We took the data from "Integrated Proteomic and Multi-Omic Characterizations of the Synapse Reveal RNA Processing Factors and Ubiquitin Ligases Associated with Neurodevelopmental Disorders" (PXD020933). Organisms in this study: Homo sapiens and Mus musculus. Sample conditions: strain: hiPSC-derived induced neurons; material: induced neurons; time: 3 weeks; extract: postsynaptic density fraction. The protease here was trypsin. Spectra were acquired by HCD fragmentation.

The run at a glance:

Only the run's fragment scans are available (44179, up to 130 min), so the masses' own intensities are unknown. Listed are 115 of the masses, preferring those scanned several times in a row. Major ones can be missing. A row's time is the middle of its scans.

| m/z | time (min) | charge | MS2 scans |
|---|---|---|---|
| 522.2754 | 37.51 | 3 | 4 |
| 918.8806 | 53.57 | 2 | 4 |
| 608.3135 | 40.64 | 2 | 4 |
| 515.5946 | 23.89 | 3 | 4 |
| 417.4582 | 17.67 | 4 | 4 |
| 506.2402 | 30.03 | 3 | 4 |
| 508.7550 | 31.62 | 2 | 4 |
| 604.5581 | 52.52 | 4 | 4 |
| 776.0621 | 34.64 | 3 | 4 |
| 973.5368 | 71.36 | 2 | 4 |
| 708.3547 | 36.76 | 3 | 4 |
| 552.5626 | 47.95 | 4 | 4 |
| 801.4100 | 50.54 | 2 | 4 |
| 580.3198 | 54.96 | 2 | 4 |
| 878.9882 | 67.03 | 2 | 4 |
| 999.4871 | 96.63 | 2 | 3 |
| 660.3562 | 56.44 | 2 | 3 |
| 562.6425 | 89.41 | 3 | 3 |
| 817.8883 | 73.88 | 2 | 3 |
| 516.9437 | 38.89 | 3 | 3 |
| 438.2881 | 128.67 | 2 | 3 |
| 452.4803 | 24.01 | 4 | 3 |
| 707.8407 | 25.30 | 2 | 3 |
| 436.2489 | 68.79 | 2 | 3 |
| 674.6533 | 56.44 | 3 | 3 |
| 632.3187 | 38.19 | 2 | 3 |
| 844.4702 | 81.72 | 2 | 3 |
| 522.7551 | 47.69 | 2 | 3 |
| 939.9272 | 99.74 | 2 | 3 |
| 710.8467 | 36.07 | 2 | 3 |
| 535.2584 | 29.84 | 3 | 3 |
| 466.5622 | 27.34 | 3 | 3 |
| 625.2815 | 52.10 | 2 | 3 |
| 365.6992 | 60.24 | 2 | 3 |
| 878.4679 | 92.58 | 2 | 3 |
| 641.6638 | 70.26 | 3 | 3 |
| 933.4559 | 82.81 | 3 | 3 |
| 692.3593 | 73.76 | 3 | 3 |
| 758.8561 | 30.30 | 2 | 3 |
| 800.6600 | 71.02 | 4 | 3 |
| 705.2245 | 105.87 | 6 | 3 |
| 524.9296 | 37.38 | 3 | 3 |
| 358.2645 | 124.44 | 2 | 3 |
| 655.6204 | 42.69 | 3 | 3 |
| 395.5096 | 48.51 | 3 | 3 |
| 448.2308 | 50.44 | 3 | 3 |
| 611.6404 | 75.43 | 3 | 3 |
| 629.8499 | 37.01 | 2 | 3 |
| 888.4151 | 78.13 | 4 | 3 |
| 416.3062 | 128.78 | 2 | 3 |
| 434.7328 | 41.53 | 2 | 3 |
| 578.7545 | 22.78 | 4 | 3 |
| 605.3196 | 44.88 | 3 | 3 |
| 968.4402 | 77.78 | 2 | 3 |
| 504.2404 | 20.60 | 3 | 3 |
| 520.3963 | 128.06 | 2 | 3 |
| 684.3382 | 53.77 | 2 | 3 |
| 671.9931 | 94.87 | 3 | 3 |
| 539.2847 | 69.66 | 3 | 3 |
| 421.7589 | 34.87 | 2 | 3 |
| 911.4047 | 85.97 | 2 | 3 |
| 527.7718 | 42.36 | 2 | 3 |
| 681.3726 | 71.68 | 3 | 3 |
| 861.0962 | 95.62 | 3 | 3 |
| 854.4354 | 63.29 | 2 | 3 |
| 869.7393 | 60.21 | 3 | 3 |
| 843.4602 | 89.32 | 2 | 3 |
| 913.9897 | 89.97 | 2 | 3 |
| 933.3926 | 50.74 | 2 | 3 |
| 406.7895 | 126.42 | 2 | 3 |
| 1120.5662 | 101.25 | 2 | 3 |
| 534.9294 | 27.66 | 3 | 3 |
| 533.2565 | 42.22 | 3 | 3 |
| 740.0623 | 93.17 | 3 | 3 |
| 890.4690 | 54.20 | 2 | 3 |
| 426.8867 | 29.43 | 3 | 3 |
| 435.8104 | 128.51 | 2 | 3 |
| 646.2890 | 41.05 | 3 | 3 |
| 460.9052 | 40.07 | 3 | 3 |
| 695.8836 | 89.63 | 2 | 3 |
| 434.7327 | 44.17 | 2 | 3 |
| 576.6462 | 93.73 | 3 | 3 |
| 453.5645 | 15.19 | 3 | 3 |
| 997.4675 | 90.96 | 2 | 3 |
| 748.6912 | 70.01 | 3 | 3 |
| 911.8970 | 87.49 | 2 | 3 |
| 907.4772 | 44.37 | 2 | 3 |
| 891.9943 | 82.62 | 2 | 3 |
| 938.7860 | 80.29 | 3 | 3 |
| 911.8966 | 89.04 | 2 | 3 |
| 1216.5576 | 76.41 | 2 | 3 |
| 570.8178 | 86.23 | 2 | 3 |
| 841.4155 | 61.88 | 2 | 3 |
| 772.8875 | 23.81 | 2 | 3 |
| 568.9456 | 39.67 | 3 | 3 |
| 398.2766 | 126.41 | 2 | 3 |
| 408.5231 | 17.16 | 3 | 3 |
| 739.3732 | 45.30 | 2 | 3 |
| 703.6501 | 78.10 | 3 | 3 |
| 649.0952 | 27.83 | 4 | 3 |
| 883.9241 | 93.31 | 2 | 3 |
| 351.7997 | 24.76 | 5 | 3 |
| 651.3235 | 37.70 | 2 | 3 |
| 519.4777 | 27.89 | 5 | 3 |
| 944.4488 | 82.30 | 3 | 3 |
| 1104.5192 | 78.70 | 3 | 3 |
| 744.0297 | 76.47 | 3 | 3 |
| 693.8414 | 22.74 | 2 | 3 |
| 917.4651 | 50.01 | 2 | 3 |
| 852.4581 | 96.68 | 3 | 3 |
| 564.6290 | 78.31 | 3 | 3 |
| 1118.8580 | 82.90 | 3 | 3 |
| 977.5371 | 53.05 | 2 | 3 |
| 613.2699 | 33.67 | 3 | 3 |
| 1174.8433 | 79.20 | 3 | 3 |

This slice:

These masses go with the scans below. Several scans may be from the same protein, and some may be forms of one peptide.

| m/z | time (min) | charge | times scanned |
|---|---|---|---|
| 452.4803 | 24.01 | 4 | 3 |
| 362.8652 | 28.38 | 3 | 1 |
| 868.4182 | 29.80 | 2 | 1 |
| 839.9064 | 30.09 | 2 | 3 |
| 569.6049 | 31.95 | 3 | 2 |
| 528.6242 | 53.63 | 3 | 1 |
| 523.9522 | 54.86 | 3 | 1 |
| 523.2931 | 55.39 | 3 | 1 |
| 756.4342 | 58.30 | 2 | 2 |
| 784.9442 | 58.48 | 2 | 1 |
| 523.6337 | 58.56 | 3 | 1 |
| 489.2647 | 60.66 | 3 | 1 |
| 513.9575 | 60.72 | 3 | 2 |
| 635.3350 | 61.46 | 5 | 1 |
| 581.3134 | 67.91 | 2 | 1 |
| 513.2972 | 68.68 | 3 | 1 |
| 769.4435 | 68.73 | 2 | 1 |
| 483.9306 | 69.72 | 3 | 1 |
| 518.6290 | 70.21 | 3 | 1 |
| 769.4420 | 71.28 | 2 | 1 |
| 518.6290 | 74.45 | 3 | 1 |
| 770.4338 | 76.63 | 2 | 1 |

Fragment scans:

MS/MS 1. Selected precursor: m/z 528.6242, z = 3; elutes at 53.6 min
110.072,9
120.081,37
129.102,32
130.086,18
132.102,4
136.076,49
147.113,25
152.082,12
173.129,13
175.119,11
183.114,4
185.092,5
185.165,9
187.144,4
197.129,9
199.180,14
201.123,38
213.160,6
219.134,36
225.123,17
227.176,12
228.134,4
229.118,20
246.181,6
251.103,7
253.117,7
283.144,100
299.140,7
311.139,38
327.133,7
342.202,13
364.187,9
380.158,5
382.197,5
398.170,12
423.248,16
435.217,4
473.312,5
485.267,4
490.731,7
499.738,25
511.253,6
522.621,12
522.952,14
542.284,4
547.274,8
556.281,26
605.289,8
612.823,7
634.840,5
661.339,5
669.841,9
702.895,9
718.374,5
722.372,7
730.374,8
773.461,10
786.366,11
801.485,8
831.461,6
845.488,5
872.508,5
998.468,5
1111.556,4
Peptide call: [+42.0106]-HLREYQELLNVK
Est. probability: 45%
Alternative assignments: none found
Fragment ions: 110.072 = immonium H, 129.102 = y1-H2O, 130.086 = y1-NH3, 136.076 = immonium Y, 147.113 = y1, 152.082 = a1, 246.181 = y2, 435.217 = b6 2+, 473.312 = y4, 490.731 = b7-H2O 2+, 499.738 = b7 2+, 522.621 = precursor-H2O 3+, 522.952 = precursor-NH3 3+, 547.274 = b8-H2O 2+, 556.281 = b8 2+, 612.823 = b9 2+, 669.841 = b10 2+, 702.895 = y11 2+, 998.468 = b7, 1111.556 = b8

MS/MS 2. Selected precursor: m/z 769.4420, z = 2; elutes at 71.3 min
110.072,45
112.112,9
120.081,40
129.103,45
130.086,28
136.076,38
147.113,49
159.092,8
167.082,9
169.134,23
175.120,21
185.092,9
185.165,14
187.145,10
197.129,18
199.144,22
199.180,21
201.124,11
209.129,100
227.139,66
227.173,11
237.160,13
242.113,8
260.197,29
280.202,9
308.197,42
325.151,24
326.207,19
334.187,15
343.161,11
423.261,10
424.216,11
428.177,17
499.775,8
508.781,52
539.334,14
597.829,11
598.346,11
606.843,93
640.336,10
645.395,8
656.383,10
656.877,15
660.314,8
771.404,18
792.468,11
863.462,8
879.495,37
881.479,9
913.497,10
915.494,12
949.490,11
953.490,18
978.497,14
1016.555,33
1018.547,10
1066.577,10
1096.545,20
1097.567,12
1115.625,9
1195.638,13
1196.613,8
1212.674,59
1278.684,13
Peptide call: [+26.0157]-ISVPVHSFASLNIK
Est. probability: 90%
Alternative assignments: none found
Fragment ions: 110.072 = immonium H, 112.112 = a1, 120.081 = immonium F, 129.103 = y1-H2O, 130.086 = y1-NH3, 147.113 = y1, 169.134 = VP-CO internal, 197.129 = VP internal, 199.144 = a2, 201.124 = SL internal, 209.129 = b2-H2O, 227.139 = b2, 260.197 = y2, 308.197 = b3-H2O, 326.207 = b3, 334.187 = PVH internal, 423.261 = b4, 499.775 = y9-H2O 2+, 508.781 = y9 2+, 606.843 = y11 2+, 645.395 = y6, 792.468 = y7, 879.495 = y8, 1016.555 = y9, 1115.625 = y10, 1212.674 = y11, 1278.684 = b12

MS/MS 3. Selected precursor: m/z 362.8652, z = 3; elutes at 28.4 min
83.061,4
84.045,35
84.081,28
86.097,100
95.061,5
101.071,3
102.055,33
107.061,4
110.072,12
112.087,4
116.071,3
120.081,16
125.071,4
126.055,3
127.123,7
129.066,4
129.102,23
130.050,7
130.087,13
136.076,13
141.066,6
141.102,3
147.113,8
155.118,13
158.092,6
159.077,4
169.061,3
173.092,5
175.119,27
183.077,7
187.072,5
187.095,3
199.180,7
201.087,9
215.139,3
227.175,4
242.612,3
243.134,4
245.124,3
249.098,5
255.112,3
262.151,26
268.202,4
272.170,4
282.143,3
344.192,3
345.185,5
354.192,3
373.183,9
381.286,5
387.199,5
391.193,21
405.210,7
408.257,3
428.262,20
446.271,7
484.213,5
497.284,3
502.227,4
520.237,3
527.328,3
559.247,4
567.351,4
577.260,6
Peptide call: [+26.0157]-KLLEGEESR
Est. probability: 75%
Alternative assignments: none found
Fragment ions: 84.045 = immonium E-H2O, 84.081 = immonium K-NH3, 86.097 = immonium L/I, 102.055 = immonium E, 112.087 = immonium R-NH3, 127.123 = a1, 155.118 = b1, 158.092 = y1-NH3, 159.077 = EG-CO internal, 169.061 = EG-H2O internal, 175.119 = y1, 187.072 = EG internal, 187.095 = y3-H2O 2+, 199.180 = LL-CO internal, 215.139 = LE-CO internal, 227.175 = LL internal, 243.134 = LE internal, 245.124 = y2-NH3, 262.151 = y2, 268.202 = b2, 373.183 = y3-H2O, 381.286 = b3, 391.193 = y3, 502.227 = y4-H2O, 520.237 = y4, 559.247 = y5-H2O, 567.351 = b5, 577.260 = y5

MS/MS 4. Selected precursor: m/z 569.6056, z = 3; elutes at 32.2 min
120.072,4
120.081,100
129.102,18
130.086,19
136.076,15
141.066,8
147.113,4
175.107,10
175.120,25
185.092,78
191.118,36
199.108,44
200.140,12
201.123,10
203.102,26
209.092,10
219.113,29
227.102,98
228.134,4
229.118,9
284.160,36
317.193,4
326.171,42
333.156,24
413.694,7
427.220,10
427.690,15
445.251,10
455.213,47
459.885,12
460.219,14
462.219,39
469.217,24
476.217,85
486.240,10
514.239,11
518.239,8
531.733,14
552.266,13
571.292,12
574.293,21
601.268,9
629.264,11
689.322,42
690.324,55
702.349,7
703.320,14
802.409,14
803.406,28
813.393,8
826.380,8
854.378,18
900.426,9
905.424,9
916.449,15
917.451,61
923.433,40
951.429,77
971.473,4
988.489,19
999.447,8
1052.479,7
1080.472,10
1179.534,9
Peptide call: TTVPEVEPPQDS[+27.9949]HSR
Est. probability: 40%
Alternative assignments: TTVPEVEPPQDSHS[+27.9949]R (confidence 40%)
Fragment ions for the first candidate: 175.107 = a2, 175.120 = y1, 185.092 = b2-H2O, 203.102 = b2, 284.160 = b3-H2O, 326.171 = VPE internal, 427.220 = TVPE internal, 427.690 = y7 2+, 455.213 = PEVE internal, 469.217 = y12 3+, 476.217 = y8 2+, 514.239 = y4, 531.733 = y9-H2O 2+, 552.266 = PEVEP internal, 629.264 = y5, 703.320 = y12 2+, 854.378 = y7, 951.429 = y8, 1080.472 = y9, 1179.534 = y10

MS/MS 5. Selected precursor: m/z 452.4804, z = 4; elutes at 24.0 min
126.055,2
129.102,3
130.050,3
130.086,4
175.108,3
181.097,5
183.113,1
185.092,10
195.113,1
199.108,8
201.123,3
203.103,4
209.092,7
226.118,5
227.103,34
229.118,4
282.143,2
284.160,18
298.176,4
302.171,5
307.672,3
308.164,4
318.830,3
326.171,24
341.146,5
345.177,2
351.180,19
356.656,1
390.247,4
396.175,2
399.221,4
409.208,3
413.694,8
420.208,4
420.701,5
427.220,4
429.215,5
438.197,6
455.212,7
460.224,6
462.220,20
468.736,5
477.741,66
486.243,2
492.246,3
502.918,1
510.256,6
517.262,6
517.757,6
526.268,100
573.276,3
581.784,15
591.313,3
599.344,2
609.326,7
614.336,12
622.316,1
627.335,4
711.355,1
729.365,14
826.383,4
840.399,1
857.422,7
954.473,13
Peptide call: TTVPEVEPPQDSHSRK
Est. probability: 99%
Alternative assignments: none found
Fragment ions: 129.102 = y1-H2O, 130.086 = y1-NH3, 175.108 = a2, 183.113 = TV-H2O internal, 185.092 = b2-H2O, 195.113 = PP internal, 199.108 = PE-CO internal, 201.123 = TV internal, 203.103 = b2, 209.092 = PE-H2O internal, 226.118 = PQ internal, 227.103 = PE internal, 229.118 = EV internal, 284.160 = b3-H2O, 298.176 = TVP internal, 302.171 = b3, 307.672 = y5 2+, 318.830 = y8 3+, 326.171 = VPE internal, 341.146 = PQD internal, 351.180 = y9 3+, 390.247 = y3, 399.221 = b4, 420.208 = y7-H2O 2+, 420.701 = y7-NH3 2+, 427.220 = y11 3+, 429.215 = y7 2+, 438.197 = PPQD internal, 455.212 = PEVE internal, 468.736 = y8-H2O 2+, 477.741 = y8 2+, 510.256 = b5-H2O, 517.262 = y9-H2O 2+, 517.757 = y9-NH3 2+, 526.268 = y9 2+, 581.784 = y10-H2O 2+, 599.344 = a6, 609.326 = b6-H2O, 614.336 = y5, 627.335 = b6, 711.355 = y6-H2O, 729.365 = y6, 840.399 = y7-NH3, 857.422 = y7, 954.473 = y8

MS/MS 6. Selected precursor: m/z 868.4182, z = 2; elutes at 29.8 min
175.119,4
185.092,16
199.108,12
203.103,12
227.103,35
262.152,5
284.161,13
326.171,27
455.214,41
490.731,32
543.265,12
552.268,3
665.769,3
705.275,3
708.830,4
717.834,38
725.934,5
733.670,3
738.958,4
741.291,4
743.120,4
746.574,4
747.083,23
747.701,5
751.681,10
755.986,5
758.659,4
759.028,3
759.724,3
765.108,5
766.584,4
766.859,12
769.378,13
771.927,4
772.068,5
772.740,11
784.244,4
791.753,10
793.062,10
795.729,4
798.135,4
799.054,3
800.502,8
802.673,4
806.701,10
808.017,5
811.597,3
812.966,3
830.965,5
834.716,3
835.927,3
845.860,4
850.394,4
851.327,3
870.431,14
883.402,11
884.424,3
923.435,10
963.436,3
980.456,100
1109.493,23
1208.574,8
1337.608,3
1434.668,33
Compared with scan 5, the neutral mass is about 71.07 Da lighter. The peaks in common include that scan's b2. Shifted by that mass, divided by the ion's charge: that scan's y5 to 543.265 (y4 here), y8 to 883.402 (y7 here), y9 2+ to 490.731 (y8 2+ here).
Peptide call: TTVPEVEPPQDSH[+57.0215]SR
Est. probability: 75%
Alternative assignments: none found
Fragment ions: 175.119 = y1, 185.092 = b2-H2O, 199.108 = PE-CO internal, 203.103 = b2, 227.103 = PE internal, 262.152 = y2, 284.161 = b3-H2O, 326.171 = VPE internal, 455.214 = PEVE internal, 490.731 = y8 2+, 543.265 = y4, 552.268 = PEVEP internal, 708.830 = y12-H2O 2+, 717.834 = y12 2+, 883.402 = y7, 963.436 = y8-NH3, 980.456 = y8, 1109.493 = y9, 1208.574 = y10, 1337.608 = y11, 1434.668 = y12

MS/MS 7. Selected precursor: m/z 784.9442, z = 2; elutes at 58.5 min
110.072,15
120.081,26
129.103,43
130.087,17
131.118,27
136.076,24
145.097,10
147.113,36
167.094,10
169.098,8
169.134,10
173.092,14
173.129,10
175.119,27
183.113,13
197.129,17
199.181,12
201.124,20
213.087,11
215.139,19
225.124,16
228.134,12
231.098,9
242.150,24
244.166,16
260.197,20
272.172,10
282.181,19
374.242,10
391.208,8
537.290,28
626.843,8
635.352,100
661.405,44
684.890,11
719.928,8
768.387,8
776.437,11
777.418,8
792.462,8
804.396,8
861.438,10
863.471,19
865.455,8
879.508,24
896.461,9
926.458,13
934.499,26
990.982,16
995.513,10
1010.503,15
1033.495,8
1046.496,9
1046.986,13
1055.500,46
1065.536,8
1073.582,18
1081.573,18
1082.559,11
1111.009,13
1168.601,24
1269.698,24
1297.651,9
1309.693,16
Relative to scan 2, this peptide measures about 31.00 Da heavier. Shared peaks include scan 2's y1, y2, y7 and y8. Shifted by that mass: that scan's b12 to 1309.693.
Peptide call: ISVPVH[+57.0215]SFASLNIK
Est. probability: 90%
Alternative assignments: none found
Fragment ions: 110.072 = immonium H, 120.081 = immonium F, 129.103 = y1-H2O, 130.087 = y1-NH3, 147.113 = y1, 169.134 = VP-CO internal, 173.129 = a2, 183.113 = b2-H2O, 197.129 = VP internal, 201.124 = b2, 228.134 = LN internal, 260.197 = y2, 282.181 = b3-H2O, 374.242 = y3, 391.208 = PVH[+57.0215] internal, 537.290 = y9 2+, 626.843 = y11-NH3 2+, 635.352 = y11 2+, 684.890 = y12 2+, 776.437 = precursor-NH3 2+, 777.418 = b7, 792.462 = y7, 879.508 = y8, 995.513 = b9, 1073.582 = y9, 1082.559 = b10, 1269.698 = y11, 1309.693 = b12

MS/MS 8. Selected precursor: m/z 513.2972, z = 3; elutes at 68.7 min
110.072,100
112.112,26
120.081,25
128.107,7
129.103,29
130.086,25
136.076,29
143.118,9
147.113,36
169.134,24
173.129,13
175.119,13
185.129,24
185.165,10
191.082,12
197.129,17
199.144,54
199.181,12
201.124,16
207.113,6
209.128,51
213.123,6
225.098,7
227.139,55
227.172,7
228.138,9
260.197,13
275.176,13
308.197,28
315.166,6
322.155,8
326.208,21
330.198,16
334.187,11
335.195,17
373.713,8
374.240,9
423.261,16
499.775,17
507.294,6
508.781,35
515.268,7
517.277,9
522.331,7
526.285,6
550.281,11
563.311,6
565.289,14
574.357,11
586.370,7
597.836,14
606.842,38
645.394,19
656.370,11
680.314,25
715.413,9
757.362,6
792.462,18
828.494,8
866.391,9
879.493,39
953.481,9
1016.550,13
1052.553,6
Same neutral mass as scan 2, in a different charge state, but 3 min earlier. The peaks in common include scan 2's y1, y2, y6, y7, y8, y9, y9 2+ and y11 2+.
Peptide call: [+26.0157]-ISVPVHSFASLNIK
Est. probability: 85%
Alternative assignments: none found
Fragment ions: 110.072 = immonium H, 112.112 = a1, 120.081 = immonium F, 129.103 = y1-H2O, 130.086 = y1-NH3, 147.113 = y1, 169.134 = VP-CO internal, 173.129 = SL-CO internal, 197.129 = VP internal, 199.144 = a2, 201.124 = SL internal, 209.128 = b2-H2O, 225.098 = HS internal, 227.139 = b2, 260.197 = y2, 308.197 = b3-H2O, 315.166 = SLN internal, 326.208 = b3, 330.198 = b6 2+, 334.187 = PVH internal, 373.713 = b7 2+, 374.240 = y3, 423.261 = b4, 499.775 = y9-H2O 2+, 507.294 = precursor-H2O 3+, 508.781 = y9 2+, 517.277 = b10-H2O 2+, 522.331 = b5, 526.285 = b10 2+, 574.357 = y5, 597.836 = y11-H2O 2+, 606.842 = y11 2+, 645.394 = y6, 656.370 = y12 2+, 792.462 = y7, 879.493 = y8, 1016.550 = y9

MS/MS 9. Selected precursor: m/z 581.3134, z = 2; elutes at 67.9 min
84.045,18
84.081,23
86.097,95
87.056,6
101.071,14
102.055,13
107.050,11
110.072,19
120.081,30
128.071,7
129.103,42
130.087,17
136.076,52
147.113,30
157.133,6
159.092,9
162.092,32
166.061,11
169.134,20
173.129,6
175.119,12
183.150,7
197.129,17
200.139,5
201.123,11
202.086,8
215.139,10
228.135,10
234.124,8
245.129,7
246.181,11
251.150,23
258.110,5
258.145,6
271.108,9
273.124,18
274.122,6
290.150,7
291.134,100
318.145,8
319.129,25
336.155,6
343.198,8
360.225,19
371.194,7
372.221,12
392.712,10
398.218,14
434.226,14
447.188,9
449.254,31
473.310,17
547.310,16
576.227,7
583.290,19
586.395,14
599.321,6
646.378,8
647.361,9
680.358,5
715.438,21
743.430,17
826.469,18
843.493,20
Peptide call: [+26.0157]-EYQELLNVK
Est. probability: 90%
Alternative assignments: none found
Fragment ions: 84.045 = immonium E-H2O, 84.081 = immonium K-NH3, 86.097 = immonium L/I, 87.056 = immonium N, 101.071 = immonium Q, 102.055 = immonium E, 128.071 = a1, 129.103 = y1-H2O, 130.087 = y1-NH3, 136.076 = immonium Y, 147.113 = y1, 200.139 = LN-CO internal, 228.135 = LN internal, 246.181 = y2, 258.110 = QE internal, 291.134 = a2, 319.129 = b2, 343.198 = y3-NH3, 360.225 = y3, 371.194 = QEL internal, 447.188 = b3, 473.310 = y4, 576.227 = b4, 586.395 = y5, 715.438 = y6, 826.469 = y7-NH3, 843.493 = y7

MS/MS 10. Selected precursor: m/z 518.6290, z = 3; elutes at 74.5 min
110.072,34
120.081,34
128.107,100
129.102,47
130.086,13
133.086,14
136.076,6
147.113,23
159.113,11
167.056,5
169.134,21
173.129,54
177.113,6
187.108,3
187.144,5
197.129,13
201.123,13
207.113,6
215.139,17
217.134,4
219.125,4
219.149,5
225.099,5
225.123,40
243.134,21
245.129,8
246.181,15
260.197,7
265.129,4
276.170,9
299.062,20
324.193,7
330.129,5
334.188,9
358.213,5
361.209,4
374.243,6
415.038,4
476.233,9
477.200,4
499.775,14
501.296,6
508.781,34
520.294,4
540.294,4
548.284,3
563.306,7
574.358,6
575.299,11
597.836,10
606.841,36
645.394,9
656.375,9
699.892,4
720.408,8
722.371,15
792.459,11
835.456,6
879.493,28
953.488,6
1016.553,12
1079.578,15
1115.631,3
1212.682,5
Compared with scan 7, the neutral mass is about 15.01 Da lighter. The peaks in common include scan 7's y1, y2, y3, y7 and y8.
Peptide call: [+42.0106]-ISVPVHSFASLNIK
Est. probability: 85%
Alternative assignments: none found
Fragment ions: 110.072 = immonium H, 120.081 = immonium F, 128.107 = a1, 129.102 = y1-H2O, 130.086 = y1-NH3, 147.113 = y1, 159.113 = SV-CO internal, 169.134 = VP-CO internal, 173.129 = SL-CO internal, 187.108 = SV internal, 197.129 = VP internal, 201.123 = SL internal, 215.139 = a2, 225.099 = HS internal, 225.123 = b2-H2O, 243.134 = b2, 260.197 = y2, 324.193 = b3-H2O, 334.188 = PVH internal, 374.243 = y3, 499.775 = y9-H2O 2+, 508.781 = y9 2+, 574.358 = y5, 597.836 = y11-H2O 2+, 606.841 = y11 2+, 645.394 = y6, 656.375 = y12 2+, 699.892 = y13 2+, 792.459 = y7, 879.493 = y8, 1016.553 = y9, 1115.631 = y10, 1212.682 = y11

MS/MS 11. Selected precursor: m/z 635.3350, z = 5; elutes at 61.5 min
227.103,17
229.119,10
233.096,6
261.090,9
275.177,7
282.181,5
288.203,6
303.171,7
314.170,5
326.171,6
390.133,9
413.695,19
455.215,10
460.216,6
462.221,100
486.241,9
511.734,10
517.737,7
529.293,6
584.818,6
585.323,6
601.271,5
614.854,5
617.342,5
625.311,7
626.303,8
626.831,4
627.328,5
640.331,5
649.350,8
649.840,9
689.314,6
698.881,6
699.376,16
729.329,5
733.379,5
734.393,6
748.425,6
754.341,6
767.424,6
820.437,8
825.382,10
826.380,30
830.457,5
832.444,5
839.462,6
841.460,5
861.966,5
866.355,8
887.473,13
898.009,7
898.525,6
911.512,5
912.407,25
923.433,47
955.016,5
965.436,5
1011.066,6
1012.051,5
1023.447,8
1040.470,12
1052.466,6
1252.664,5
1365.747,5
Peptide call: ISVPVHSFASLNIKTTVPEVEPPQDSHSR via the M+1 peak
Est. probability: 90%
Alternative assignments: none found
Fragment ions: 227.103 = PE internal, 229.119 = EV internal, 282.181 = b3-H2O, 326.171 = VPE internal, 413.695 = y7 2+, 455.215 = PEVE internal, 462.221 = y8 2+, 486.241 = y4, 517.737 = y9-H2O 2+, 601.271 = y5, 626.831 = b12 2+, 627.328 = b12 2+ isotope, 689.314 = y12 2+, 729.329 = y6, 826.380 = y7, 839.462 = b16-H2O 2+, 898.009 = b17 2+, 923.433 = y8, 1011.066 = b19 2+, 1052.466 = y9, 1252.664 = b12, 1365.747 = b13

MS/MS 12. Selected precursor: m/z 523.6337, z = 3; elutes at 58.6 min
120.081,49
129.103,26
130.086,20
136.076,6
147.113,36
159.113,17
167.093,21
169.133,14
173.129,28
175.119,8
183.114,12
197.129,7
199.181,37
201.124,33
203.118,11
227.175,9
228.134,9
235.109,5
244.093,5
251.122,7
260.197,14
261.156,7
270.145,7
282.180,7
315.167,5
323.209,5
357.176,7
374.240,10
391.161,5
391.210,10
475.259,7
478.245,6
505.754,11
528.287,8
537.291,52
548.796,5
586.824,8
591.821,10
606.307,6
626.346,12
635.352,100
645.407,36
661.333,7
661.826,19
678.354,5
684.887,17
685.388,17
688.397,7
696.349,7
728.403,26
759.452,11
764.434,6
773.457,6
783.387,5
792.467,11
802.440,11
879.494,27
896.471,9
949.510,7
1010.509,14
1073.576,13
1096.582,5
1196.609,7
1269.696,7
Same neutral mass as scan 7, in a different charge state and at about the same time. Recurring here: scan 7's y3, y7, y8, y9, y9 2+, y11, y11 2+ and y12 2+.
Peptide call: ISVPVH[+57.0215]SFASLNIK
Est. probability: 90%
Alternative assignments: none found
Fragment ions: 120.081 = immonium F, 129.103 = y1-H2O, 130.086 = y1-NH3, 147.113 = y1, 169.133 = VP-CO internal, 173.129 = a2, 183.114 = b2-H2O, 197.129 = VP internal, 201.124 = b2, 228.134 = LN internal, 235.109 = SF internal, 260.197 = y2, 282.180 = b3-H2O, 315.167 = SLN internal, 374.240 = y3, 391.210 = PVH[+57.0215] internal, 478.245 = PVH[+57.0215]S internal, 528.287 = y9-H2O 2+, 537.291 = y9 2+, 586.824 = y10 2+, 626.346 = y11-H2O 2+, 635.352 = y11 2+, 684.887 = y12 2+, 685.388 = y12 2+ isotope, 696.349 = PVH[+57.0215]SFA internal, 728.403 = y13 2+, 792.467 = y7, 879.494 = y8, 1073.576 = y9, 1269.696 = y11

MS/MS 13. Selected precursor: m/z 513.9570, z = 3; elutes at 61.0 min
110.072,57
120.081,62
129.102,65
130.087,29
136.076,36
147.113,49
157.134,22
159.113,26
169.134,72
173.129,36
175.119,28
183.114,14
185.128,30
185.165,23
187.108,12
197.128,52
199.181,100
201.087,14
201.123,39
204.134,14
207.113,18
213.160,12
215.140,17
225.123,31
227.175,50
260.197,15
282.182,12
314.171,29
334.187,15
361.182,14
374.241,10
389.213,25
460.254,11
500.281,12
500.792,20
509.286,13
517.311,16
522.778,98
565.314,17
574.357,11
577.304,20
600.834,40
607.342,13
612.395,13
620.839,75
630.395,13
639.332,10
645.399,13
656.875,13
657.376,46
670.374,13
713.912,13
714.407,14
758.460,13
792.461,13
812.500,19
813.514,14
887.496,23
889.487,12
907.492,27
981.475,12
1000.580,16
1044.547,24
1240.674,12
Compared with scan 7, this peptide measures about 29.02 Da lighter. Shared peaks include scan 7's b2, y1, y2, y3 and y7. Shifted by that mass, divided by the ion's charge: that scan's y9 to 1044.547, y9 2+ to 522.778, y11 to 1240.674, y11 2+ to 620.839, y12 2+ to 670.374.
Peptide call: ISVPVHS[+27.9949]FASLNIK
Est. probability: 90%
Alternative assignments: none found
Fragment ions: 110.072 = immonium H, 120.081 = immonium F, 129.102 = y1-H2O, 130.087 = y1-NH3, 147.113 = y1, 173.129 = a2, 183.114 = b2-H2O, 201.123 = b2, 260.197 = y2, 282.182 = b3-H2O, 334.187 = PVH internal, 374.241 = y3, 522.778 = y9 2+, 574.357 = y5, 620.839 = y11 2+, 645.399 = y6, 670.374 = y12 2+, 792.461 = y7, 889.487 = y8-H2O, 907.492 = y8, 1044.547 = y9, 1240.674 = y11

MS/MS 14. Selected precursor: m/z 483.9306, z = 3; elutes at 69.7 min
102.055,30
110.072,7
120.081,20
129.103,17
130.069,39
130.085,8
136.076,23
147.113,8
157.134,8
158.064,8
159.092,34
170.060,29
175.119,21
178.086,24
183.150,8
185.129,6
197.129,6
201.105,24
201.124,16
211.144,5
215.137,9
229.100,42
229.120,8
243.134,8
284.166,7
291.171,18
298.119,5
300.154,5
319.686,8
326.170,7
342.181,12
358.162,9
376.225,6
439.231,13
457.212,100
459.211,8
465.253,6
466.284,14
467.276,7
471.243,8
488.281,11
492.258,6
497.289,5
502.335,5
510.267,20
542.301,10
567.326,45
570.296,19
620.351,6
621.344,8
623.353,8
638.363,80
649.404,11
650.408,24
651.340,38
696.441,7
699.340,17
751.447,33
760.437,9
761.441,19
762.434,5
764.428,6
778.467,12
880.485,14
Peptide call: [+26.0157]-MALDIEIATYRK
Est. probability: 90%
Alternative assignments: none found
Fragment ions: 102.055 = immonium E, 129.103 = y1-H2O, 130.069 = a1, 130.085 = y1-NH3, 136.076 = immonium Y, 147.113 = y1, 157.134 = AL-CO internal, 158.064 = b1, 185.129 = AL internal, 201.105 = a2, 201.124 = LD-CO internal, 215.137 = IE-CO internal, 229.100 = b2, 229.120 = LD internal, 243.134 = IE internal, 284.166 = y4 2+, 300.154 = ALD internal, 319.686 = y5 2+, 342.181 = b3, 358.162 = DIE internal, 376.225 = y6 2+, 457.212 = b4, 466.284 = y3, 471.243 = LDIE internal, 488.281 = y8-H2O 2+, 492.258 = ATYR internal, 497.289 = y8 2+, 542.301 = a5, 567.326 = y4, 570.296 = b5, 620.351 = y5-H2O, 621.344 = y5-NH3, 638.363 = y5, 699.340 = b6, 751.447 = y6, 880.485 = y7

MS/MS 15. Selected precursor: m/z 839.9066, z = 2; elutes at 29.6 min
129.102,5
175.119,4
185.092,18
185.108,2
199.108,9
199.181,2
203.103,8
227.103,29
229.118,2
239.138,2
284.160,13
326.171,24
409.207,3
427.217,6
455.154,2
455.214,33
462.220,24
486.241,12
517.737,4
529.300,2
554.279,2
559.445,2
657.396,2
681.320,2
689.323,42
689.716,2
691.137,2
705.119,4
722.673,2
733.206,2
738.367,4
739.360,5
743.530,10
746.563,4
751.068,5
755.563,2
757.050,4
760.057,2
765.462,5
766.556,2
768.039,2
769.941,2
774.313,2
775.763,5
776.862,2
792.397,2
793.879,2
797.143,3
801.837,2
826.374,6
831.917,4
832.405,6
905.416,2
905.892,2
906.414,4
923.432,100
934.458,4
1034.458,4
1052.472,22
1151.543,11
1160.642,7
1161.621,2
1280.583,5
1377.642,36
Against scan 5, this peptide measures about 128.09 Da lighter. Recurring here: scan 5's b2. Moved by the same mass, divided by the ion's charge: that scan's y5 to 486.241 (y4 here), y8 to 826.374 (y7 here), y9 2+ to 462.220 (y8 2+ here).
Peptide call: TTVPEVEPPQDSHSR
Est. probability: 99%
Alternative assignments: none found
Fragment ions: 175.119 = y1, 185.092 = b2-H2O, 199.108 = PE-CO internal, 203.103 = b2, 227.103 = PE internal, 229.118 = EV internal, 284.160 = b3-H2O, 326.171 = VPE internal, 427.217 = TVPE internal, 455.214 = PEVE internal, 462.220 = y8 2+, 486.241 = y4, 517.737 = y9-H2O 2+, 689.323 = y12 2+, 738.367 = b7-H2O, 826.374 = y7, 905.416 = y8-H2O, 906.414 = y8-NH3, 923.432 = y8, 1034.458 = y9-H2O, 1052.472 = y9, 1151.543 = y10, 1377.642 = y12

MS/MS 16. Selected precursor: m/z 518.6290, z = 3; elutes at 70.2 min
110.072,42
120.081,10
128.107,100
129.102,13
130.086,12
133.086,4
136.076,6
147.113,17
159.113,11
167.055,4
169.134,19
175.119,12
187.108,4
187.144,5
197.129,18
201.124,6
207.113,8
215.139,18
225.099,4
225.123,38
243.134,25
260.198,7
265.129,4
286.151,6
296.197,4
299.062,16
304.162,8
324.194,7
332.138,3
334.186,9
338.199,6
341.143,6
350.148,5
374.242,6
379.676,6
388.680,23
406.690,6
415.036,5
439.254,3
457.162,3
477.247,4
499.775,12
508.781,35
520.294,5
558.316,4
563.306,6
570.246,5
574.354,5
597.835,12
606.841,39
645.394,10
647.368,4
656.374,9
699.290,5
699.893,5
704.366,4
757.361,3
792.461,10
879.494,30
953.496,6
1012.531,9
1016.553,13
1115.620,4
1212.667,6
The same precursor as scan 10, but 4 min earlier. The peaks in common include that scan's y8, y9, y9 2+, y10, y11, y11 2+, y12 2+ and y13 2+.
Peptide call: [+42.0106]-ISVPVHSFASLNIK
Est. probability: 85%
Alternative assignments: none found
Fragment ions: 110.072 = immonium H, 120.081 = immonium F, 128.107 = a1, 129.102 = y1-H2O, 130.086 = y1-NH3, 147.113 = y1, 159.113 = SV-CO internal, 169.134 = VP-CO internal, 187.108 = SV internal, 197.129 = VP internal, 201.124 = SL internal, 215.139 = a2, 225.099 = HS internal, 225.123 = b2-H2O, 243.134 = b2, 260.198 = y2, 296.197 = VPV internal, 324.194 = b3-H2O, 334.186 = PVH internal, 338.199 = b6 2+, 374.242 = y3, 439.254 = b4, 499.775 = y9-H2O 2+, 508.781 = y9 2+, 558.316 = y10 2+, 574.354 = y5, 597.835 = y11-H2O 2+, 606.841 = y11 2+, 645.394 = y6, 647.368 = y12-H2O 2+, 656.374 = y12 2+, 699.893 = y13 2+, 792.461 = y7, 879.494 = y8, 1016.553 = y9, 1115.620 = y10, 1212.667 = y11

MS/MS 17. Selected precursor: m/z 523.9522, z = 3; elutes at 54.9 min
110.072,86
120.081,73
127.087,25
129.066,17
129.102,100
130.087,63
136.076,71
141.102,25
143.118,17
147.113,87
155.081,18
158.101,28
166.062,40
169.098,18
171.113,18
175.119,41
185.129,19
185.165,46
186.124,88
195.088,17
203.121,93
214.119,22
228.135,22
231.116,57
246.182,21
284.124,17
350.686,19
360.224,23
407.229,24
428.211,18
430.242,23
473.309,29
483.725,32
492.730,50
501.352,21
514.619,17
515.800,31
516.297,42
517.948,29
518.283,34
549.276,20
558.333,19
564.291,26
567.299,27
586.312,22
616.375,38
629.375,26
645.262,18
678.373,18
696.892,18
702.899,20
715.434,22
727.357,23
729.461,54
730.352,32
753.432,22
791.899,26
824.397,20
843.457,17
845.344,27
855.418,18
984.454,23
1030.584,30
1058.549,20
Compared with scan 9, this peptide measures about 408.22 Da heavier. The peaks in common include that scan's y1, y2, y3, y4 and y6. Moved by the same mass: scan 9's b2 to 727.357 (b5 here), b3 to 855.418 (b6 here), b4 to 984.454 (b7 here).
Peptide call: [+27.9949]-HLREYQELLNVK
Est. probability: 85%
Alternative assignments: none found
Fragment ions: 110.072 = immonium H, 129.102 = y1-H2O, 130.087 = y1-NH3, 136.076 = immonium Y, 147.113 = y1, 166.062 = b1, 246.182 = y2, 360.224 = y3, 428.211 = b6 2+, 473.309 = y4, 483.725 = b7-H2O 2+, 492.730 = b7 2+, 517.948 = precursor-H2O 3+, 518.283 = precursor-NH3 3+, 549.276 = b8 2+, 564.291 = b4, 702.899 = y11 2+, 715.434 = y6, 727.357 = b5, 855.418 = b6, 984.454 = b7

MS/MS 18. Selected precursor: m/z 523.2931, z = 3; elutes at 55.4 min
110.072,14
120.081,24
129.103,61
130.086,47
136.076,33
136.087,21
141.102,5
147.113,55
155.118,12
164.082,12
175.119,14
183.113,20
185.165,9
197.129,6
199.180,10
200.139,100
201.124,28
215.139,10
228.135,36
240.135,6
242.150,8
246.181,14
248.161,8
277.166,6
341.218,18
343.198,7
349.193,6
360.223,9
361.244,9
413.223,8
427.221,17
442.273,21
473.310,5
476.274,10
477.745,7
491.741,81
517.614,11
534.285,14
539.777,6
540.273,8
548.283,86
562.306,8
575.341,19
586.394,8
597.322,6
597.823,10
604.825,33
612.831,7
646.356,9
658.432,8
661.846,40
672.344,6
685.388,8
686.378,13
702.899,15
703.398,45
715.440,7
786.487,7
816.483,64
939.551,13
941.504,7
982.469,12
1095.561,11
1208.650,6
Against scan 9, the neutral mass is about 406.25 Da heavier. Shared peaks include scan 9's y1, y2, y3, y4, y5 and y6. Shifted by that mass: scan 9's b4 to 982.469 (b7 here).
Peptide call: [+26.0157]-HLREYQELLNVK
Est. probability: 60%
Alternative assignments: none found
Fragment ions: 110.072 = immonium H, 129.103 = y1-H2O, 130.086 = y1-NH3, 136.076 = immonium Y, 136.087 = a1, 147.113 = y1, 164.082 = b1, 200.139 = LN-CO internal, 228.135 = LN internal, 246.181 = y2, 277.166 = b2, 341.218 = LLN internal, 343.198 = y3-NH3, 360.223 = y3, 427.221 = b6 2+, 473.310 = y4, 491.741 = b7 2+, 517.614 = precursor-NH3 3+, 539.777 = b8-NH3 2+, 548.283 = b8 2+, 562.306 = b4, 586.394 = y5, 604.825 = b9 2+, 646.356 = y10 2+, 661.846 = b10 2+, 702.899 = y11 2+, 715.440 = y6, 982.469 = b7, 1095.561 = b8, 1208.650 = b9

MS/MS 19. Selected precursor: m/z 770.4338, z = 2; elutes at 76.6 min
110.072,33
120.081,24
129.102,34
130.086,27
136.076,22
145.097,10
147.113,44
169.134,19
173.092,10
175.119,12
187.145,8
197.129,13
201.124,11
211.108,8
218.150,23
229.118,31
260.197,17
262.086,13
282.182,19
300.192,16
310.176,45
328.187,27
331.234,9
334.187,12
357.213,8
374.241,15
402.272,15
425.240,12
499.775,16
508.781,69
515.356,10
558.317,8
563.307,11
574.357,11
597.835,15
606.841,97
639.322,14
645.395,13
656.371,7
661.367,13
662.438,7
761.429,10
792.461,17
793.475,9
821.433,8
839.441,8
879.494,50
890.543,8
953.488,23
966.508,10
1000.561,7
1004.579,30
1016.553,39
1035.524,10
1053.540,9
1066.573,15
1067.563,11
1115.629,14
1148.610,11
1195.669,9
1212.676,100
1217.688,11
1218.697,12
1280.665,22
Peptide call: [+27.9949]-ISVPVHSFASLNIK
Est. probability: 45%
Alternative assignments: IS[+27.9949]VPVHSFASLNIK (confidence 40%)
Fragment ions for the first candidate: 110.072 = immonium H, 120.081 = immonium F, 129.102 = y1-H2O, 130.086 = y1-NH3, 147.113 = y1, 169.134 = VP-CO internal, 197.129 = VP internal, 201.124 = a2, 211.108 = b2-H2O, 229.118 = b2, 260.197 = y2, 300.192 = a3, 310.176 = b3-H2O, 328.187 = b3, 334.187 = PVH internal, 357.213 = y3-NH3, 374.241 = y3, 425.240 = b4, 499.775 = y9-H2O 2+, 508.781 = y9 2+, 558.317 = y10 2+, 574.357 = y5, 597.835 = y11-H2O 2+, 606.841 = y11 2+, 639.322 = PVHSFA internal, 645.395 = y6, 656.371 = y12 2+, 661.367 = b6, 761.429 = precursor-H2O 2+, 792.461 = y7, 879.494 = y8, 966.508 = b9, 1016.553 = y9, 1035.524 = b10-H2O, 1053.540 = b10, 1115.629 = y10, 1148.610 = b11-H2O, 1212.676 = y11, 1280.665 = b12

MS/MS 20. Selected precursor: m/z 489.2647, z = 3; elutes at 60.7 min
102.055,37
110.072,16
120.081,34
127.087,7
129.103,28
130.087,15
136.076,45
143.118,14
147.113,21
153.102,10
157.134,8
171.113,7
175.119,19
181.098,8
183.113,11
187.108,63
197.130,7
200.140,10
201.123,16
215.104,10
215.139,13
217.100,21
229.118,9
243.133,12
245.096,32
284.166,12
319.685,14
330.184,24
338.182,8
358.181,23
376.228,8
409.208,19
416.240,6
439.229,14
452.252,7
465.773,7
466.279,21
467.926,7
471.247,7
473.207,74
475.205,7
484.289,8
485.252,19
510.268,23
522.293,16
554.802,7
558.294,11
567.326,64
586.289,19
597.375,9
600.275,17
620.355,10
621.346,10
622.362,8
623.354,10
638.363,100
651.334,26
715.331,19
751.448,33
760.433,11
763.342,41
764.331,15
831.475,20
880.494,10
Compared with scan 14, the neutral mass is about 16.00 Da heavier. Recurring here: scan 14's y3, y4, y4 2+, y5, y5 2+, y6, y6 2+ and y7. Shifted by that mass: scan 14's b2 to 245.096, b3 to 358.181, b4 to 473.207, b5 to 586.289, b6 to 715.331.
Peptide call: [+26.0157]-M[+15.9949]ALDIEIATYRK
Est. probability: 90%
Alternative assignments: none found
Fragment ions: 102.055 = immonium E, 129.103 = y1-H2O, 130.087 = y1-NH3, 136.076 = immonium Y, 147.113 = y1, 181.098 = b2-CH4SO, 201.123 = LD-CO internal, 215.139 = IE-CO internal, 217.100 = a2, 229.118 = LD internal, 243.133 = IE internal, 245.096 = b2, 284.166 = y4 2+, 319.685 = y5 2+, 330.184 = a3, 358.181 = b3, 376.228 = y6 2+, 409.208 = b4-CH4SO, 466.279 = y3, 471.247 = LDIE internal, 473.207 = b4, 522.293 = b5-CH4SO, 554.802 = y9 2+, 558.294 = a5, 567.326 = y4, 586.289 = b5, 620.355 = y5-H2O, 638.363 = y5, 651.334 = b11-H2O 2+, 715.331 = b6, 751.448 = y6, 880.494 = y7

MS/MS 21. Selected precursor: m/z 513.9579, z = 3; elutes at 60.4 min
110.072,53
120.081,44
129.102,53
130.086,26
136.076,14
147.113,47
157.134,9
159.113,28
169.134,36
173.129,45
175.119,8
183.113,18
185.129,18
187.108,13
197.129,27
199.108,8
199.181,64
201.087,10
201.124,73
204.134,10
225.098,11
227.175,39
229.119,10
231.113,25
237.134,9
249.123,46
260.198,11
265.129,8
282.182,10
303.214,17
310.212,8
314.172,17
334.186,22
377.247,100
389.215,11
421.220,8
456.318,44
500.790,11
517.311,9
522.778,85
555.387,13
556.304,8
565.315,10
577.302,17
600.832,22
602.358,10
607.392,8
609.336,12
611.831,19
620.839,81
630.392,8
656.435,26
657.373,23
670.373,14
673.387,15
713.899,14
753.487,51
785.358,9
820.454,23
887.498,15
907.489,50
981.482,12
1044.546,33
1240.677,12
The same precursor as scan 13. A modification may sit on another residue here, which would move the fragments between the two sites. The peaks in common include that scan's y1, y2, y8, y9, y9 2+, y11, y11 2+ and y12 2+.
Peptide call: ISVPVHSFAS[+27.9949]LNIK
Est. probability: 85%
Alternative assignments: none found
Fragment ions: 110.072 = immonium H, 120.081 = immonium F, 129.102 = y1-H2O, 130.086 = y1-NH3, 147.113 = y1, 159.113 = SV-CO internal, 169.134 = VP-CO internal, 173.129 = a2, 183.113 = b2-H2O, 187.108 = SV internal, 197.129 = VP internal, 201.124 = b2, 225.098 = HS internal, 229.119 = S[+27.9949]L internal, 237.134 = VH internal, 260.198 = y2, 282.182 = b3-H2O, 334.186 = PVH internal, 421.220 = PVHS internal, 522.778 = y9 2+, 602.358 = y5, 611.831 = y11-H2O 2+, 620.839 = y11 2+, 670.373 = y12 2+, 673.387 = y6, 820.454 = y7, 907.489 = y8, 1044.546 = y9, 1240.677 = y11

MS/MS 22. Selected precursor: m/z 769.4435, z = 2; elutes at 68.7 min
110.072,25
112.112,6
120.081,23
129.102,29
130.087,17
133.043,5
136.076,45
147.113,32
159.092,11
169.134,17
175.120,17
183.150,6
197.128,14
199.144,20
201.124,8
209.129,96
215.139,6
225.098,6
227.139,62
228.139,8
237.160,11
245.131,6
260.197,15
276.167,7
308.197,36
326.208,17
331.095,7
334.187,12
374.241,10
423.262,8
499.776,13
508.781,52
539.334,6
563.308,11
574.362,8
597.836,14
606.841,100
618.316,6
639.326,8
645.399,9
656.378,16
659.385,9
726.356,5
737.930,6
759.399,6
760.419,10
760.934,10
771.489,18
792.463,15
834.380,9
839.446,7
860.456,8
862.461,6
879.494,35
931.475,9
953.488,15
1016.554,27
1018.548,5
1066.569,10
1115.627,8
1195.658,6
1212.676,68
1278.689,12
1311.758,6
Same neutral mass as scan 8, in a different charge state and at about the same time. The peaks in common include scan 8's y5, y6, y7, y8, y9, y9 2+, y11 2+ and y12 2+.
Peptide call: [+26.0157]-ISVPVHSFASLNIK
Est. probability: 85%
Alternative assignments: none found
Fragment ions: 110.072 = immonium H, 112.112 = a1, 120.081 = immonium F, 129.102 = y1-H2O, 130.087 = y1-NH3, 147.113 = y1, 169.134 = VP-CO internal, 197.128 = VP internal, 199.144 = a2, 201.124 = SL internal, 209.129 = b2-H2O, 225.098 = HS internal, 227.139 = b2, 260.197 = y2, 308.197 = b3-H2O, 326.208 = b3, 334.187 = PVH internal, 374.241 = y3, 423.262 = b4, 499.776 = y9-H2O 2+, 508.781 = y9 2+, 574.362 = y5, 597.836 = y11-H2O 2+, 606.841 = y11 2+, 639.326 = PVHSFA internal, 645.399 = y6, 656.378 = y12 2+, 659.385 = b6, 760.934 = precursor-NH3 2+, 792.463 = y7, 862.461 = y8-NH3, 879.494 = y8, 1016.554 = y9, 1115.627 = y10, 1195.658 = y11-NH3, 1212.676 = y11, 1278.689 = b12

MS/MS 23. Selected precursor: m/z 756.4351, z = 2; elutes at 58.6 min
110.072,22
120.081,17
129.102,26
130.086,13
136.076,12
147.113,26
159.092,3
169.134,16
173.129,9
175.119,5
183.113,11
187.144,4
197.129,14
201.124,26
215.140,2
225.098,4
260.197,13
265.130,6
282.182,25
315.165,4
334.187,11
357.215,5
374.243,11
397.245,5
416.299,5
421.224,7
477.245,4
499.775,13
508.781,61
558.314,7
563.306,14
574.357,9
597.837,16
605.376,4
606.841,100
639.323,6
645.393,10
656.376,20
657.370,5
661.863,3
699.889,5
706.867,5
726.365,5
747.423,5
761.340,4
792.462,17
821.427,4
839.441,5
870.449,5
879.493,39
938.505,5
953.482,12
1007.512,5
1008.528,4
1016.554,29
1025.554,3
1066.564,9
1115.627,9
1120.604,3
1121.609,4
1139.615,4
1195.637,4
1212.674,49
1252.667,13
Against scan 7, this peptide measures about 57.02 Da lighter. Recurring here: that scan's b2, y1, y2, y3, y7 and y8. Moved by the same mass, divided by the ion's charge: scan 7's b9 to 938.505, b12 to 1252.667, y9 to 1016.554, y9 2+ to 508.781, y11 to 1212.674.
Peptide call: ISVPVHSFASLNIK
Est. probability: 99%
Alternative assignments: none found
Fragment ions: 110.072 = immonium H, 120.081 = immonium F, 129.102 = y1-H2O, 130.086 = y1-NH3, 147.113 = y1, 169.134 = VP-CO internal, 173.129 = a2, 183.113 = b2-H2O, 197.129 = VP internal, 201.124 = b2, 225.098 = HS internal, 260.197 = y2, 282.182 = b3-H2O, 315.165 = SLN internal, 334.187 = PVH internal, 357.215 = y3-NH3, 374.243 = y3, 397.245 = b4, 499.775 = y9-H2O 2+, 508.781 = y9 2+, 558.314 = y10 2+, 574.357 = y5, 597.837 = y11-H2O 2+, 606.841 = y11 2+, 639.323 = PVHSFA internal, 645.393 = y6, 656.376 = y12 2+, 699.889 = y13 2+, 747.423 = precursor-H2O 2+, 792.462 = y7, 879.493 = y8, 938.505 = b9, 1016.554 = y9, 1115.627 = y10, 1212.674 = y11, 1252.667 = b12

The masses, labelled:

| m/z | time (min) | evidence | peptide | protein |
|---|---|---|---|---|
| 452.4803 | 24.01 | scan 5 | TTVPEVEPPQDSHSRK | PRPH |
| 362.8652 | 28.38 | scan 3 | [+26.0157]-KLLEGEESR (uncertain) | PRPH (or a close relative), if the peptide is right |
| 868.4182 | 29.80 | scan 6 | TTVPEVEPPQDSH[+57.0215]SR (uncertain) | PRPH, if the peptide is right |
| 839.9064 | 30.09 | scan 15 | TTVPEVEPPQDSHSR | PRPH |
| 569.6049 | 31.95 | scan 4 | TTVPEVEPPQDS[+27.9949]HSR (only a guess) | PRPH, if the peptide is right |
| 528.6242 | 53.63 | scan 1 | [+42.0106]-HLREYQELLNVK (only a guess) | PRPH, if the peptide is right |
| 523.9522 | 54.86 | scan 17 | [+27.9949]-HLREYQELLNVK | PRPH |
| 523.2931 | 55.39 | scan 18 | [+26.0157]-HLREYQELLNVK (uncertain) | PRPH, if the peptide is right |
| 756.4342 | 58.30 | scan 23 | ISVPVHSFASLNIK | PRPH |
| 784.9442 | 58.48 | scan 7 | ISVPVH[+57.0215]SFASLNIK | PRPH |
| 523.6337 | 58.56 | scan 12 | ISVPVH[+57.0215]SFASLNIK | PRPH |
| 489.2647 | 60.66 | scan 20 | [+26.0157]-M[+15.9949]ALDIEIATYRK | PRPH (or a close relative) |
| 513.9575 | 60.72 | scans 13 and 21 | ISVPVHS[+27.9949]FASLNIK | PRPH |
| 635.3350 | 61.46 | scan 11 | ISVPVHSFASLNIKTTVPEVEPPQDSHSR via the M+1 peak | PRPH |
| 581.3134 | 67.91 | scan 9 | [+26.0157]-EYQELLNVK | PRPH |
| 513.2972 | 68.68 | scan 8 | [+26.0157]-ISVPVHSFASLNIK | PRPH |
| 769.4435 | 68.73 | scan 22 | [+26.0157]-ISVPVHSFASLNIK | PRPH |
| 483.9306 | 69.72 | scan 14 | [+26.0157]-MALDIEIATYRK | PRPH (or a close relative) |
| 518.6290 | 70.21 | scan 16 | [+42.0106]-ISVPVHSFASLNIK | PRPH |
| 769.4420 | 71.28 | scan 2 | [+26.0157]-ISVPVHSFASLNIK | PRPH |
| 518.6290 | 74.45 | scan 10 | [+42.0106]-ISVPVHSFASLNIK | PRPH |
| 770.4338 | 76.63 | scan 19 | [+27.9949]-ISVPVHSFASLNIK (site uncertain) | PRPH |

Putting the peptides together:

- Scans 2, 5, 7, 8, 9, 10, 11, 12, 13, 14, 15, 16, 17, 19, 20, 21, 22 and 23: 7 peptides of Peripherin (PRPH, P41219). These scans cover residues 375-398 and 407-436 of its 470 residues. 1 of the peptides could also come from a close relative. Scans 1, 3, 4, 6 and 18 may belong here too.